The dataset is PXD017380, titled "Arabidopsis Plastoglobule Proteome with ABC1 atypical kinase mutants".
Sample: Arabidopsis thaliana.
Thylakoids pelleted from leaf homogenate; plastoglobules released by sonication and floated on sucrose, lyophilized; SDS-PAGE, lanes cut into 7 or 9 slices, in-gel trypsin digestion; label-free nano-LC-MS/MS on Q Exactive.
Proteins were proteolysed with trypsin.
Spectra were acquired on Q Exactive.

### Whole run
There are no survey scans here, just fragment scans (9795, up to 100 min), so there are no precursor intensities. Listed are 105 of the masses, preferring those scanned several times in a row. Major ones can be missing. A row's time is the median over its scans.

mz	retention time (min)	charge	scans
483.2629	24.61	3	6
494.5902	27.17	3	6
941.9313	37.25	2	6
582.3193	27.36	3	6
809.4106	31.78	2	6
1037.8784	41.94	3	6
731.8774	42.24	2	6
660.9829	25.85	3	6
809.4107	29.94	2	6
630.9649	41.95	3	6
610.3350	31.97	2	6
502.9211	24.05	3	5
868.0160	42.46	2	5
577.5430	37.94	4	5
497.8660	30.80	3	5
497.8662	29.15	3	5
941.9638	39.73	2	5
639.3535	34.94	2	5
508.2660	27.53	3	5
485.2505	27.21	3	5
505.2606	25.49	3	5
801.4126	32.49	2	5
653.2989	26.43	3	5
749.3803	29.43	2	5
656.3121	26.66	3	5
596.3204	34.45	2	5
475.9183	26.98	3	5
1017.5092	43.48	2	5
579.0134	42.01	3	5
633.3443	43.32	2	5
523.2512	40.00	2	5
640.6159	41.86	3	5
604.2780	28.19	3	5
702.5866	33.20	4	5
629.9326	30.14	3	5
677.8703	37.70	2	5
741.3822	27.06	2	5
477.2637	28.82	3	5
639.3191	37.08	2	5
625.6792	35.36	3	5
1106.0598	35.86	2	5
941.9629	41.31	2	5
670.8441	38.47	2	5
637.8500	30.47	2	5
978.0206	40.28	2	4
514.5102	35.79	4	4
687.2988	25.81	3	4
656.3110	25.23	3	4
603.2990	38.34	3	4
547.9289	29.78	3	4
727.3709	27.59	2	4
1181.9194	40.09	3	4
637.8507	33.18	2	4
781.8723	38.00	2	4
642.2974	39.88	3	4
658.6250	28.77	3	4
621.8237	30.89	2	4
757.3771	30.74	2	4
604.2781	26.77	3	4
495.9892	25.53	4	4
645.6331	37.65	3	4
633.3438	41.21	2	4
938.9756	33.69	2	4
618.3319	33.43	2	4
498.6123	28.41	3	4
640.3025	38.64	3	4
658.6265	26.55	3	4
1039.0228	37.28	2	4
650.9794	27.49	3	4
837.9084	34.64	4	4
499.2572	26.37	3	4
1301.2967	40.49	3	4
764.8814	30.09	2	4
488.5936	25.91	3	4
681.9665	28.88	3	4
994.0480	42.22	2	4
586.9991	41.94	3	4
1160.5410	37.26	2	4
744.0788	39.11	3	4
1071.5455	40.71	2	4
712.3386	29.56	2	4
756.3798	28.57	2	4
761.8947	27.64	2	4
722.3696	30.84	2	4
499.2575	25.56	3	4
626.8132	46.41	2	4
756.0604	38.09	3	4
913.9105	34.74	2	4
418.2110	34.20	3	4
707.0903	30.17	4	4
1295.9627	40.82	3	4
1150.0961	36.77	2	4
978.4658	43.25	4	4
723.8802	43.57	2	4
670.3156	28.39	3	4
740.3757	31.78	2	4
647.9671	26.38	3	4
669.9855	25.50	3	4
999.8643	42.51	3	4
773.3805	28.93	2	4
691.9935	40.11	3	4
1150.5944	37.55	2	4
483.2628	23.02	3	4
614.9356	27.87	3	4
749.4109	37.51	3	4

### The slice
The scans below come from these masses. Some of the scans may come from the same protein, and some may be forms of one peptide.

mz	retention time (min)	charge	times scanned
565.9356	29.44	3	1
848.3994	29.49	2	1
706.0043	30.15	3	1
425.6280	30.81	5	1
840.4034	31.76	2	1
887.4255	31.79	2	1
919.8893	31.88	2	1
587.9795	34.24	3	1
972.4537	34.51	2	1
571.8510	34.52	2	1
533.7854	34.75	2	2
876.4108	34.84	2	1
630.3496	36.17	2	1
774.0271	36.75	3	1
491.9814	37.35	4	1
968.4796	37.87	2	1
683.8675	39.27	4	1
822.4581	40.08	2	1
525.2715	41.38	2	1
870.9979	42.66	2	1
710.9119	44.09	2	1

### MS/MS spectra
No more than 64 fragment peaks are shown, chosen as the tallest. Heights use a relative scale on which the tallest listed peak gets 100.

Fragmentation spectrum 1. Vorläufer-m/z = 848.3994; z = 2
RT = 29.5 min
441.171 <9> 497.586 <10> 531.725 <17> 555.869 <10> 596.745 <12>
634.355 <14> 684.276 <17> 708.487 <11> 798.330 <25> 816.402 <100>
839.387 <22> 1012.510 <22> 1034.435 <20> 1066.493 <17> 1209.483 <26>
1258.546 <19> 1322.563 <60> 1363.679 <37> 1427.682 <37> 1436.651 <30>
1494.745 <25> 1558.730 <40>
Peaks accounted for: y5+ (634.355), y8+ (1012.510), y13+ (1427.682), y14+ (1558.730), b7+ (684.276), b8+ (798.330), b10++ (531.725), b11+ (1209.483), b12+ (1322.563), prec-CH4SO++ (816.402), prec-H2O++ (839.387)
First choice: HMDGSGVNTYM[Oxidation]LINK
Confidence: 99%
From: Catalase-2 (CAT2, P25819)

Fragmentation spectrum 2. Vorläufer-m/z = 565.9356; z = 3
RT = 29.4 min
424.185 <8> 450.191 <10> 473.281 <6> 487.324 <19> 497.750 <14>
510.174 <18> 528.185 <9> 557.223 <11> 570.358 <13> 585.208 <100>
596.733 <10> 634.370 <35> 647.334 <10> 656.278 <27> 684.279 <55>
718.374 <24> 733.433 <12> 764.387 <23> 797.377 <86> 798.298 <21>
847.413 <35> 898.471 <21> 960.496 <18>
Peaks accounted for: y4+ (487.324), y5+ (634.370), y7+ (898.471), b5+ (528.185), b6+ (585.208), b7+ (684.279), b9++ (450.191), y5-CH4SO+ (570.358), y8-H2O++ (497.750), b5-H2O+ (510.174), b11-NH3++ (596.733), a7+ (656.278)
First choice: HMDGSGVNTYM[Oxidation]LINK
Confidence: 99%
From: Catalase-2 (CAT2, P25819)

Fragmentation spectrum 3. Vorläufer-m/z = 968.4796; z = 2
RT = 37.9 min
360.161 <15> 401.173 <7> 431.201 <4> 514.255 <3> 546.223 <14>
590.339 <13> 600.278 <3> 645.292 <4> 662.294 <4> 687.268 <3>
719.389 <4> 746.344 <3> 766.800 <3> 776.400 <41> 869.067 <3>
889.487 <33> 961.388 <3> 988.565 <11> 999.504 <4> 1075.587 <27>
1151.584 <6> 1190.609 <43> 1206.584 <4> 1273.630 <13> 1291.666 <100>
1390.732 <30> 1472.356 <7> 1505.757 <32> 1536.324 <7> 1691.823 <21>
Peaks accounted for: y5+ (590.339), y6+ (719.389), y7+ (776.400), y8+ (889.487), y9+ (988.565), y10+ (1075.587), y11+ (1190.609), y12+ (1291.666), y13+ (1390.732), y14+ (1505.757), y16+ (1691.823), b3+ (360.161), b4+ (431.201), b5+ (546.223), b6+ (645.292), b7+ (746.344)
First choice: MLDADVTDSVIGEGC[Propionamide]VIK
Confidence: 70%
From: Glucose-1-phosphate adenylyltransferase small subunit, chloroplastic (APS1, P55228), if the peptide is right

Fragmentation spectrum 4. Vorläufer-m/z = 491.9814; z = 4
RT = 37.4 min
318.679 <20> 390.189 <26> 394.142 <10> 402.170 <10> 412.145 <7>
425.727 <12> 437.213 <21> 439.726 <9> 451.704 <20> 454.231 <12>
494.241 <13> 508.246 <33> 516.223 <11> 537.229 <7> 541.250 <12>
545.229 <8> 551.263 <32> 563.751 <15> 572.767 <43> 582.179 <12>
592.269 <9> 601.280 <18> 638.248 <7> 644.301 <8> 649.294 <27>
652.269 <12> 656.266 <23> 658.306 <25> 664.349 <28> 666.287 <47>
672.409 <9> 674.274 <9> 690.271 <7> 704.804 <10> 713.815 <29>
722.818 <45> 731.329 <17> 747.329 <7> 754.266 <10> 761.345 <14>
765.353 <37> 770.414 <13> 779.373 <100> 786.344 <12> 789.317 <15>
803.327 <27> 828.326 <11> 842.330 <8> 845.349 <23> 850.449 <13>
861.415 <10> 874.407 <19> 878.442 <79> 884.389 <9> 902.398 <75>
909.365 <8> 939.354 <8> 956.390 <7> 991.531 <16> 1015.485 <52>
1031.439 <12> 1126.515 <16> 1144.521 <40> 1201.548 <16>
Peaks accounted for: nothing assigned
First choice: unassigned

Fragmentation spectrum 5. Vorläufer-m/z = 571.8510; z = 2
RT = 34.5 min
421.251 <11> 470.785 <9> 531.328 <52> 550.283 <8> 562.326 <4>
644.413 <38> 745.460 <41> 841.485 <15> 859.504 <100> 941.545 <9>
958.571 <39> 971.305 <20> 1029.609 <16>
Peaks accounted for: y5+ (531.328), y6+ (644.413), y7+ (745.460), y8+ (859.504), y9+ (958.571), y10+ (1029.609), y8-H2O+ (841.485), y8-H2O++ (421.251), y9-NH3+ (941.545), y9-H2O++ (470.785)
First choice: LAVNTIGSLVR
Confidence: 99%
From: Geranylgeranyl diphosphate reductase, chloroplastic (CHLP, Q9CA67)

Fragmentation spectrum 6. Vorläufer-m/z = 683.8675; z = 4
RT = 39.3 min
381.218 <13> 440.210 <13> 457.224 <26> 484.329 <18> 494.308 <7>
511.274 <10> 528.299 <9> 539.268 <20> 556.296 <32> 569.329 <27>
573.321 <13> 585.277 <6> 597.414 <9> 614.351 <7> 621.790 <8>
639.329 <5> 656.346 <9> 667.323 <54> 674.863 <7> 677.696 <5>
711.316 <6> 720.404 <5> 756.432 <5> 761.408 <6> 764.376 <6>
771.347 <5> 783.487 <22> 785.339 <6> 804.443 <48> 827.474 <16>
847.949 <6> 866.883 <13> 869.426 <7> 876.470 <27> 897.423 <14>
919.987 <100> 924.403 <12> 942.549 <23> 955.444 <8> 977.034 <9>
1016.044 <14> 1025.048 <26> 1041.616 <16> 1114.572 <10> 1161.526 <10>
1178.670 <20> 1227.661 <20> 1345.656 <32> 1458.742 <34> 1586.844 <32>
Peaks accounted for: y3+ (381.218), y4+ (494.308), y8+ (942.549), y9+ (1041.616), y10+ (1178.670), y12++ (720.404), y14++ (804.443), y15++ (847.949), y16++ (876.470), y17++ (919.987), y19++ (1025.048), b4+ (457.224), b5+ (556.296), y19-H2O++ (1016.044), b5-NH3+ (539.268), b6-NH3+ (667.323), b7-NH3+ (764.376), a5+ (528.299)
First choice: WGVNVQPLSGSPANFHVYTALLKPH
Confidence: 99%
From: Serine hydroxymethyltransferase 1, mitochondrial (SHM1, Q9SZJ5)

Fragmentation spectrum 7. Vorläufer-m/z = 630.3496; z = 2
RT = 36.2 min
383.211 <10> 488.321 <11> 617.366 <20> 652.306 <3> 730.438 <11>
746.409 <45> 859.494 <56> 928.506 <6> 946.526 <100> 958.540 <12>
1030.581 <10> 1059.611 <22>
Peaks accounted for: y4+ (488.321), y5+ (617.366), y6+ (746.409), y7+ (859.494), y8+ (946.526), y9+ (1059.611)
First choice: EAISLEESLIR
Confidence: 99%
From: Putative carboxyphosphonoenolpyruvate mutase (At2g43180, Q9ZW77)

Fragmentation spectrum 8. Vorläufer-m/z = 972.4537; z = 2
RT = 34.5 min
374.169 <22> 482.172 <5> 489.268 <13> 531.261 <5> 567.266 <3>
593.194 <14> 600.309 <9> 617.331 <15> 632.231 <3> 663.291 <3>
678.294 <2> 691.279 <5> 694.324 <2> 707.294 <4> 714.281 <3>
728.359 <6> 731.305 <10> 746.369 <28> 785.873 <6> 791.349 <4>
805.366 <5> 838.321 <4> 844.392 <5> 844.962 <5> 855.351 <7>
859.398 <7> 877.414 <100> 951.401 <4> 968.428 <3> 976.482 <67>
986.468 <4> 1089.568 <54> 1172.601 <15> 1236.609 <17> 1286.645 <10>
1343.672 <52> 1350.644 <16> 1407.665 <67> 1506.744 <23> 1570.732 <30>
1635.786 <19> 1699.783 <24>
Peaks accounted for: y4+ (489.268), y5+ (617.331), y6+ (746.369), y7+ (877.414), y8+ (976.482), y9+ (1089.568), y10+ (1236.609), y11+ (1350.644), y12+ (1407.665), y13+ (1570.732), y13++ (785.873), y14+ (1699.783), b7+ (855.351), b8+ (968.428), y5-NH3+ (600.309), y6-H2O+ (728.359), y7-H2O+ (859.398), y10-CH4SO+ (1172.601), y11-CH4SO+ (1286.645), y12-CH4SO+ (1343.672), y13-CH4SO+ (1506.744), y14-CH4SO+ (1635.786), b6-NH3+ (691.279), b7-CH4SO+ (791.349), b7-NH3+ (838.321), b8-NH3+ (951.401), internal-YGNM[Oxidation] (482.172)
First choice: LMEYGNM[Oxidation]LVMEQENVK
Confidence: 99%
From: Ribulose bisphosphate carboxylase/oxygenase activase, chloroplastic (RCA, P10896)

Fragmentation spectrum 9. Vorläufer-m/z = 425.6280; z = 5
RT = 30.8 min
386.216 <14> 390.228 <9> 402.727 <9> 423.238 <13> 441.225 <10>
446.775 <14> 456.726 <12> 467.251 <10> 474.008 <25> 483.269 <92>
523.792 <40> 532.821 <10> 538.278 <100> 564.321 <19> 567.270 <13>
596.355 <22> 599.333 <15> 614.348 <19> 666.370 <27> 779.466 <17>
Peaks accounted for: y3+ (441.225), y4+ (538.278), y5+ (666.370), y6+ (779.466), y6++ (390.228), y7++ (446.775), y9++ (532.821), y10++ (614.348), y15+++ (599.333), internal-PANFH (567.270)
First choice: SGSPANFHVYTALLKPHER
Confidence: 90%
From: Serine hydroxymethyltransferase 1, mitochondrial (SHM1, Q9SZJ5)

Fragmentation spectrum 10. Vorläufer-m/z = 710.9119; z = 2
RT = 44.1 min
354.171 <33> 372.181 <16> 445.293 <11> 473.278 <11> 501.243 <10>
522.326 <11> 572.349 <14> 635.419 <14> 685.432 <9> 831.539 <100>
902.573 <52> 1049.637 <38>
Peaks accounted for: y4+ (522.326), y5+ (635.419), y7+ (831.539), y8+ (902.573), y9+ (1049.637), b3+ (372.181), b3-H2O+ (354.171), b4-H2O+ (501.243), internal-PVLY (473.278), internal-PVLYV (572.349), internal-PVLYVL (685.432)
First choice: EELFAPVLYVLK
Confidence: 90%
From: Aldehyde dehydrogenase family 7 member B4 (ALDH7B4, Q9SYG7)

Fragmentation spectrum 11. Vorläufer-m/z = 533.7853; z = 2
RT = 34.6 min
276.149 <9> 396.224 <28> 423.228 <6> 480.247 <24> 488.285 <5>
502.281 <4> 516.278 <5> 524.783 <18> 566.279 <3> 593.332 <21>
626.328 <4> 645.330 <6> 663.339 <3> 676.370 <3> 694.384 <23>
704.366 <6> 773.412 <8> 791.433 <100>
Peaks accounted for: y3+ (423.228), y4+ (480.247), y5+ (593.332), y6+ (694.384), y7+ (791.433), y7++ (396.224), y6-H2O+ (676.370), b6-H2O+ (626.328), b7-H2O+ (773.412), prec-H2O++ (524.783), internal-PTIGFE (645.330)
First choice: QFPTIGFEK
Confidence: 99%
From: Serine hydroxymethyltransferase 1, mitochondrial (SHM1, Q9SZJ5) (or a close relative)

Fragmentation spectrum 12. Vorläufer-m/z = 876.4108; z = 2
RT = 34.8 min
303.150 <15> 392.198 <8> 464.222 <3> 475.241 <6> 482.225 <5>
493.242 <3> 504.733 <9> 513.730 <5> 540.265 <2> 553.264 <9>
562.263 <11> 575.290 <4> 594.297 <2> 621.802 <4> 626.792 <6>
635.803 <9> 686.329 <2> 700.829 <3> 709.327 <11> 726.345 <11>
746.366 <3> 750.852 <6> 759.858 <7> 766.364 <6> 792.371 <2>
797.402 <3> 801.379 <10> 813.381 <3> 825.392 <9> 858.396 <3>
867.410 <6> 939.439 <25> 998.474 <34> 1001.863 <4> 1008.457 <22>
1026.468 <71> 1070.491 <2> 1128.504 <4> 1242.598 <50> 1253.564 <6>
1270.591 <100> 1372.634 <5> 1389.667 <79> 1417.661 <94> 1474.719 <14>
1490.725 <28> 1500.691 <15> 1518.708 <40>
Peaks accounted for: y4+ (482.225), y6+ (726.345), y7+ (813.381), b5+ (575.290), b7+ (825.392), b8+ (939.439), b9+ (1026.468), b9++ (513.730), b10++ (562.263), b11+ (1270.591), b11++ (635.803), b12+ (1417.661), b12++ (709.327), b13+ (1518.708), b13++ (759.858), y4-H2O+ (464.222), b2-NH3+ (303.150), b9-H2O+ (1008.457), b9-H2O++ (504.733), b10-H2O++ (553.264), b11-NH3+ (1253.564), b11-H2O++ (626.792), b12-NH3++ (700.829), b13-H2O+ (1500.691), b13-H2O++ (750.852), b14-H2O++ (801.379), a7+ (797.402), a9+ (998.474), a11+ (1242.598), a12+ (1389.667), prec-H2O++ (867.410), internal-PFF (392.198), internal-PFFT (493.242), internal-PFFTT (594.297)
First choice: YRPASSYNSPFFTTN
Confidence: 99%
From: Catalase-2 (CAT2, P25819)

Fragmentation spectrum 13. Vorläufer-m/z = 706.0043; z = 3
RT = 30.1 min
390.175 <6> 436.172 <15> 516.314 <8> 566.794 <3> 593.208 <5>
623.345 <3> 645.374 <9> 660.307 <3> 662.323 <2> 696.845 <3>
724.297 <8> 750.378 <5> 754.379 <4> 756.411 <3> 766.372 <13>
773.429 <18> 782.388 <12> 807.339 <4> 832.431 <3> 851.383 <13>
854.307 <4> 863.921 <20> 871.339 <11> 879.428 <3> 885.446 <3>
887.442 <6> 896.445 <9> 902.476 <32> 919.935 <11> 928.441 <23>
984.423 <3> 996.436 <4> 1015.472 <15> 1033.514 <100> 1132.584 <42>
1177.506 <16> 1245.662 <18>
Peaks accounted for: y5+ (645.374), y6+ (773.429), y7+ (902.476), y8+ (1033.514), y9+ (1132.584), y9++ (566.794), y10+ (1245.662), y10++ (623.345), y11++ (696.845), y13++ (782.388), y14++ (863.921), y15++ (928.441), b3+ (390.175), b6+ (724.297), b7+ (871.339), b8+ (984.423), y6-NH3+ (756.411), y7-NH3+ (885.446), y15-CH4SO++ (896.445), y15-NH3++ (919.935), b7-CH4SO+ (807.339), b7-NH3+ (854.307)
First choice: LM[Oxidation]EYGNM[Oxidation]LVMEQENVKR
Confidence: 99%
From: Ribulose bisphosphate carboxylase/oxygenase activase, chloroplastic (RCA, P10896)

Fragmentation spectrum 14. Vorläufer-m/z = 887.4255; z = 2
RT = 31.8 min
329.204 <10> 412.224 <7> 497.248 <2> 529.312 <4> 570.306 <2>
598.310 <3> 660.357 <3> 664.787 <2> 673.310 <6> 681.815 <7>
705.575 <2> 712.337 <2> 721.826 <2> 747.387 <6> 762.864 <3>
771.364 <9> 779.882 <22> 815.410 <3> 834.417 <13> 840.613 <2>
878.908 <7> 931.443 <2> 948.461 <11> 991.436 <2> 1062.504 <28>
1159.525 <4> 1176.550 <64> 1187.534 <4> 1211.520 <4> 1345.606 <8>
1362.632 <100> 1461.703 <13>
Peaks accounted for: y5+ (529.312), y6+ (660.357), y7+ (747.387), y8+ (834.417), y9+ (948.461), y10+ (1062.504), y11+ (1176.550), y12+ (1362.632), y12++ (681.815), y13+ (1461.703), y14++ (779.882), y15++ (815.410), b5+ (412.224), b6+ (598.310), b7+ (712.337), y9-NH3+ (931.443), y11-NH3+ (1159.525), y12-NH3+ (1345.606), y12-NH3++ (673.310), y14-NH3++ (771.364), a6+ (570.306), prec-NH3++ (878.908)
First choice: SGAPVWNNNSSMTVGPR
Confidence: 99%
From: Catalase-2 (CAT2, P25819)

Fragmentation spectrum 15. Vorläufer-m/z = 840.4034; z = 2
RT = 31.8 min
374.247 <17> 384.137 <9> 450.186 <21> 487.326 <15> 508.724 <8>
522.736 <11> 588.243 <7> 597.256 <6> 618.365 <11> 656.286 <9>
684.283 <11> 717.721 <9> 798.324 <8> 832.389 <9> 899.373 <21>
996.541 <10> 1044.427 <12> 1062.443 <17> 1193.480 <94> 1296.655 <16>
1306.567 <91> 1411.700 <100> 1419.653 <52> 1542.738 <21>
Relative to scan 1, the neutral mass is about 15.99 Da lighter. Shared peaks include that scan's b7+ and b8+. Moved by the same mass: scan 1's b11+ to 1193.480, b12+ to 1306.567, y5+ to 618.365, y13+ to 1411.700, y14+ to 1542.738.
Peaks accounted for: y3+ (374.247), y4+ (487.326), y5+ (618.365), y8+ (996.541), y12+ (1296.655), y13+ (1411.700), y14+ (1542.738), b3+ (384.137), b7+ (684.283), b8+ (798.324), b9+ (899.373), b9++ (450.186), b10+ (1062.443), b11+ (1193.480), b12+ (1306.567), b13+ (1419.653), b10-H2O+ (1044.427), b11-H2O++ (588.243), a7+ (656.286)
First choice: HMDGSGVNTYMLINK
Confidence: 99%
From: Catalase-2 (CAT2, P25819)

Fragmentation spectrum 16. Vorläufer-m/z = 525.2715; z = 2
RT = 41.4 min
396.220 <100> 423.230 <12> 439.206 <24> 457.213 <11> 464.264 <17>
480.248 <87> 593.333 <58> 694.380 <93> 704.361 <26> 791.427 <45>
Relative to scan 11, the neutral mass is about 17.03 Da lighter. Recurring here: that scan's y3+, y4+, y5+, y6+, y7+ and y7++.
Peaks accounted for: y3+ (423.230), y4+ (480.248), y5+ (593.333), y6+ (694.380), y7+ (791.427), y7++ (396.220), b4+ (457.213), b4-H2O+ (439.206)
First choice: [Gln->pyro-Glu]-QFPTIGFEK
Confidence: 99%
From: Serine hydroxymethyltransferase 1, mitochondrial (SHM1, Q9SZJ5) (or a close relative)

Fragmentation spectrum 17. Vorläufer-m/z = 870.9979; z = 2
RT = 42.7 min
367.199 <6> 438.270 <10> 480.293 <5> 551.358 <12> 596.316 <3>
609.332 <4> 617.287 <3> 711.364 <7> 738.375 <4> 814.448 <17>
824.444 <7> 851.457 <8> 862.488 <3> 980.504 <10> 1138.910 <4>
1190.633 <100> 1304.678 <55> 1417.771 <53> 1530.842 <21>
Peaks accounted for: y3+ (367.199), y5+ (609.332), y6+ (738.375), y7+ (851.457), y8+ (980.504), y10+ (1190.633), y11+ (1304.678), y12+ (1417.771), y13+ (1530.842), y14++ (814.448), b5+ (551.358), prec-NH3++ (862.488), internal-PILN (438.270), internal-PLELEE (711.364)
First choice: IPILNPLELEEIGYK
Confidence: 99%
From: Putative carboxyphosphonoenolpyruvate mutase (At2g43180, Q9ZW77)

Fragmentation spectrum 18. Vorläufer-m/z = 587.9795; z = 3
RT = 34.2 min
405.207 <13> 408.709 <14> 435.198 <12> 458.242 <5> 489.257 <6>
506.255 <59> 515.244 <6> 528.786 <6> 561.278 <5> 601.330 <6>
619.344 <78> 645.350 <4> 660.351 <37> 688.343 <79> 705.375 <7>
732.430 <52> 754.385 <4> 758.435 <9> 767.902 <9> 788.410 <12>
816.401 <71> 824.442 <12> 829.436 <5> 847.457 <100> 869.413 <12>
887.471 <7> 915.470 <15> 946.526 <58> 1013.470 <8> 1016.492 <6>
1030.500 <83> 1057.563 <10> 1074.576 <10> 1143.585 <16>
Peaks accounted for: y3+ (405.207), y4+ (506.255), y5+ (619.344), y6+ (732.430), y7+ (847.457), y8+ (946.526), y9+ (1074.576), b3+ (435.198), b6+ (688.343), b7+ (816.401), b7++ (408.709), b8+ (915.470), b8++ (458.242), b9+ (1030.500), b10+ (1143.585), y5-H2O+ (601.330), y7-H2O+ (829.436), y9-NH3+ (1057.563), y9-H2O++ (528.786), b9-NH3+ (1013.470), a6+ (660.351), a7+ (788.410), a8+ (887.471)
First choice: DRYPGVQVDILTTER
Confidence: 99%
From: Photosynthetic NDH subunit of subcomplex B 1, chloroplastic (PNSB1, Q9S9N6)

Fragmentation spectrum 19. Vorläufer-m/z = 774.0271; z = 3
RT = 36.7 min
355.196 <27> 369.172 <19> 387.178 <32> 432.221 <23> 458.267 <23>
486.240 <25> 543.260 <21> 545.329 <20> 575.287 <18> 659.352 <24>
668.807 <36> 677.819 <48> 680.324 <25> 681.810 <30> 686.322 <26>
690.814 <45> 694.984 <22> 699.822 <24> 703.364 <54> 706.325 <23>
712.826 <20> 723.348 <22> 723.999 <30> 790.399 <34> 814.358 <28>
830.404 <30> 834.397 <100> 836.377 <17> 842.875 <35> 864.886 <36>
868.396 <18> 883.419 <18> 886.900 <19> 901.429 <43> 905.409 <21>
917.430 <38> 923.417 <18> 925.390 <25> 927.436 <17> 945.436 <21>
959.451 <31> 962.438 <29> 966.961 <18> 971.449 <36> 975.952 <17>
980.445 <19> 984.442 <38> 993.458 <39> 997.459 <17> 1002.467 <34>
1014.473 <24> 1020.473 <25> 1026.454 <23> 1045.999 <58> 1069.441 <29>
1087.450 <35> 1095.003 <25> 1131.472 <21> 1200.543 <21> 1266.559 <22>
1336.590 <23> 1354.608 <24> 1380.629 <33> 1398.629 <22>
Peaks accounted for: y9+ (830.404), y10+ (959.451), y22++ (1095.003), y15-H2O+ (1398.629), y15-H2O++ (699.822), b9-CH4SO+ (927.436)
First choice: MGINPIMM[Oxidation]SAGELESGNAGEPAK
Confidence: 20%
Competing matches: MGINPIM[Oxidation]MSAGELESGNAGEPAK, probability 15%
Same sequence; the site is what is uncertain.
From: Ribulose bisphosphate carboxylase/oxygenase activase, chloroplastic (RCA, P10896), if the peptide is right

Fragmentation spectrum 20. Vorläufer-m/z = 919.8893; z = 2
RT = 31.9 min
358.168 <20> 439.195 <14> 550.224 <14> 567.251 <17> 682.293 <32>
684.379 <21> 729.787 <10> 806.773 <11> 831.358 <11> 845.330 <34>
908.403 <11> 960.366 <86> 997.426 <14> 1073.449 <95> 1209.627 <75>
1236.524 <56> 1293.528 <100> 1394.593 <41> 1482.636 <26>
Peaks accounted for: y4+ (567.251), y6+ (845.330), y7+ (960.366), y8+ (1073.449), y9+ (1236.524), y10+ (1293.528), y11+ (1394.593), y4-NH3+ (550.224)
First choice: LDESTGYIDYDQM[Dioxidation]EK
Confidence: 85%
From: Serine hydroxymethyltransferase 1, mitochondrial (SHM1, Q9SZJ5)

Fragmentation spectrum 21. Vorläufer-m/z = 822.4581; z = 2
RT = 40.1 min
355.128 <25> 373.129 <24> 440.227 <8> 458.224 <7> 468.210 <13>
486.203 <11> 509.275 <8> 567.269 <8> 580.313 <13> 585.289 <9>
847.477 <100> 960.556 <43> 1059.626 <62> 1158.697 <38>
Peaks accounted for: y4+ (509.275), y5+ (580.313), y8+ (847.477), y9+ (960.556), y10+ (1059.626), y11+ (1158.697), b5+ (585.289), b3-H2O+ (355.128), b4-H2O+ (468.210)
First choice: EENLVVLPGIAFSQK
Confidence: 99%
From: Cystine lyase CORI3 (CORI3, Q9SUR6)

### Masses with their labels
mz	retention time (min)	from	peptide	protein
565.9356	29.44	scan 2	HMDGSGVNTYM[Oxidation]LINK	CAT2
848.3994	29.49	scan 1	HMDGSGVNTYM[Oxidation]LINK	CAT2
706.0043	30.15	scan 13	LM[Oxidation]EYGNM[Oxidation]LVMEQENVKR	RCA
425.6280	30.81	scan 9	SGSPANFHVYTALLKPHER	SHM1
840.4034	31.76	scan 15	HMDGSGVNTYMLINK	CAT2
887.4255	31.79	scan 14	SGAPVWNNNSSMTVGPR	CAT2
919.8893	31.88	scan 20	LDESTGYIDYDQM[Dioxidation]EK	SHM1
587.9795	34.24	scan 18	DRYPGVQVDILTTER	PNSB1
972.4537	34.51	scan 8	LMEYGNM[Oxidation]LVMEQENVK	RCA
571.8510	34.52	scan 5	LAVNTIGSLVR	CHLP
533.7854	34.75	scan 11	QFPTIGFEK	SHM1 (or a close relative)
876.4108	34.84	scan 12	YRPASSYNSPFFTTN	CAT2
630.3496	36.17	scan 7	EAISLEESLIR	Putative carboxyphosphonoenolpyruvate mutase (Q9ZW77)
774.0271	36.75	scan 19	MGINPIMM[Oxidation]SAGELESGNAGEPAK (only a guess)	RCA, if the peptide is right
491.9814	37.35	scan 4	unassigned	-
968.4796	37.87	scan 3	MLDADVTDSVIGEGC[Propionamide]VIK (uncertain)	APS1, if the peptide is right
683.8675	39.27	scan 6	WGVNVQPLSGSPANFHVYTALLKPH	SHM1
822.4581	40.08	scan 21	EENLVVLPGIAFSQK	CORI3
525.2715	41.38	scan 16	[Gln->pyro-Glu]-QFPTIGFEK	SHM1 (or a close relative)
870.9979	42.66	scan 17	IPILNPLELEEIGYK	Putative carboxyphosphonoenolpyruvate mutase (Q9ZW77)
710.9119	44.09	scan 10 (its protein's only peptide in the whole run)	EELFAPVLYVLK	ALDH7B4 (rests on one peptide)

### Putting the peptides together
- Scans 1, 2, 12, 14 and 15: 3 peptides of Catalase-2 (CAT2, P25819). These scans cover residues 6-37 and 201-215 of its 492 residues.
- Scans 6, 9, 11, 16 and 20: 4 peptides of Serine hydroxymethyltransferase 1, mitochondrial (SHM1, Q9SZJ5). These scans cover residues 140-166, 203-217 and 502-510 of its 517 residues. 1 of the peptides could also come from a close relative.
- Scans 7 and 17: 2 peptides of Putative carboxyphosphonoenolpyruvate mutase (At2g43180, Q9ZW77). These scans cover residues 223-233 and 279-293 of its 492 residues.
- Scans 8 and 13: 2 peptides of Ribulose bisphosphate carboxylase/oxygenase activase, chloroplastic (RCA, P10896). These scans cover residues 393-409 of its 474 residues. Scan 19 may belong here too.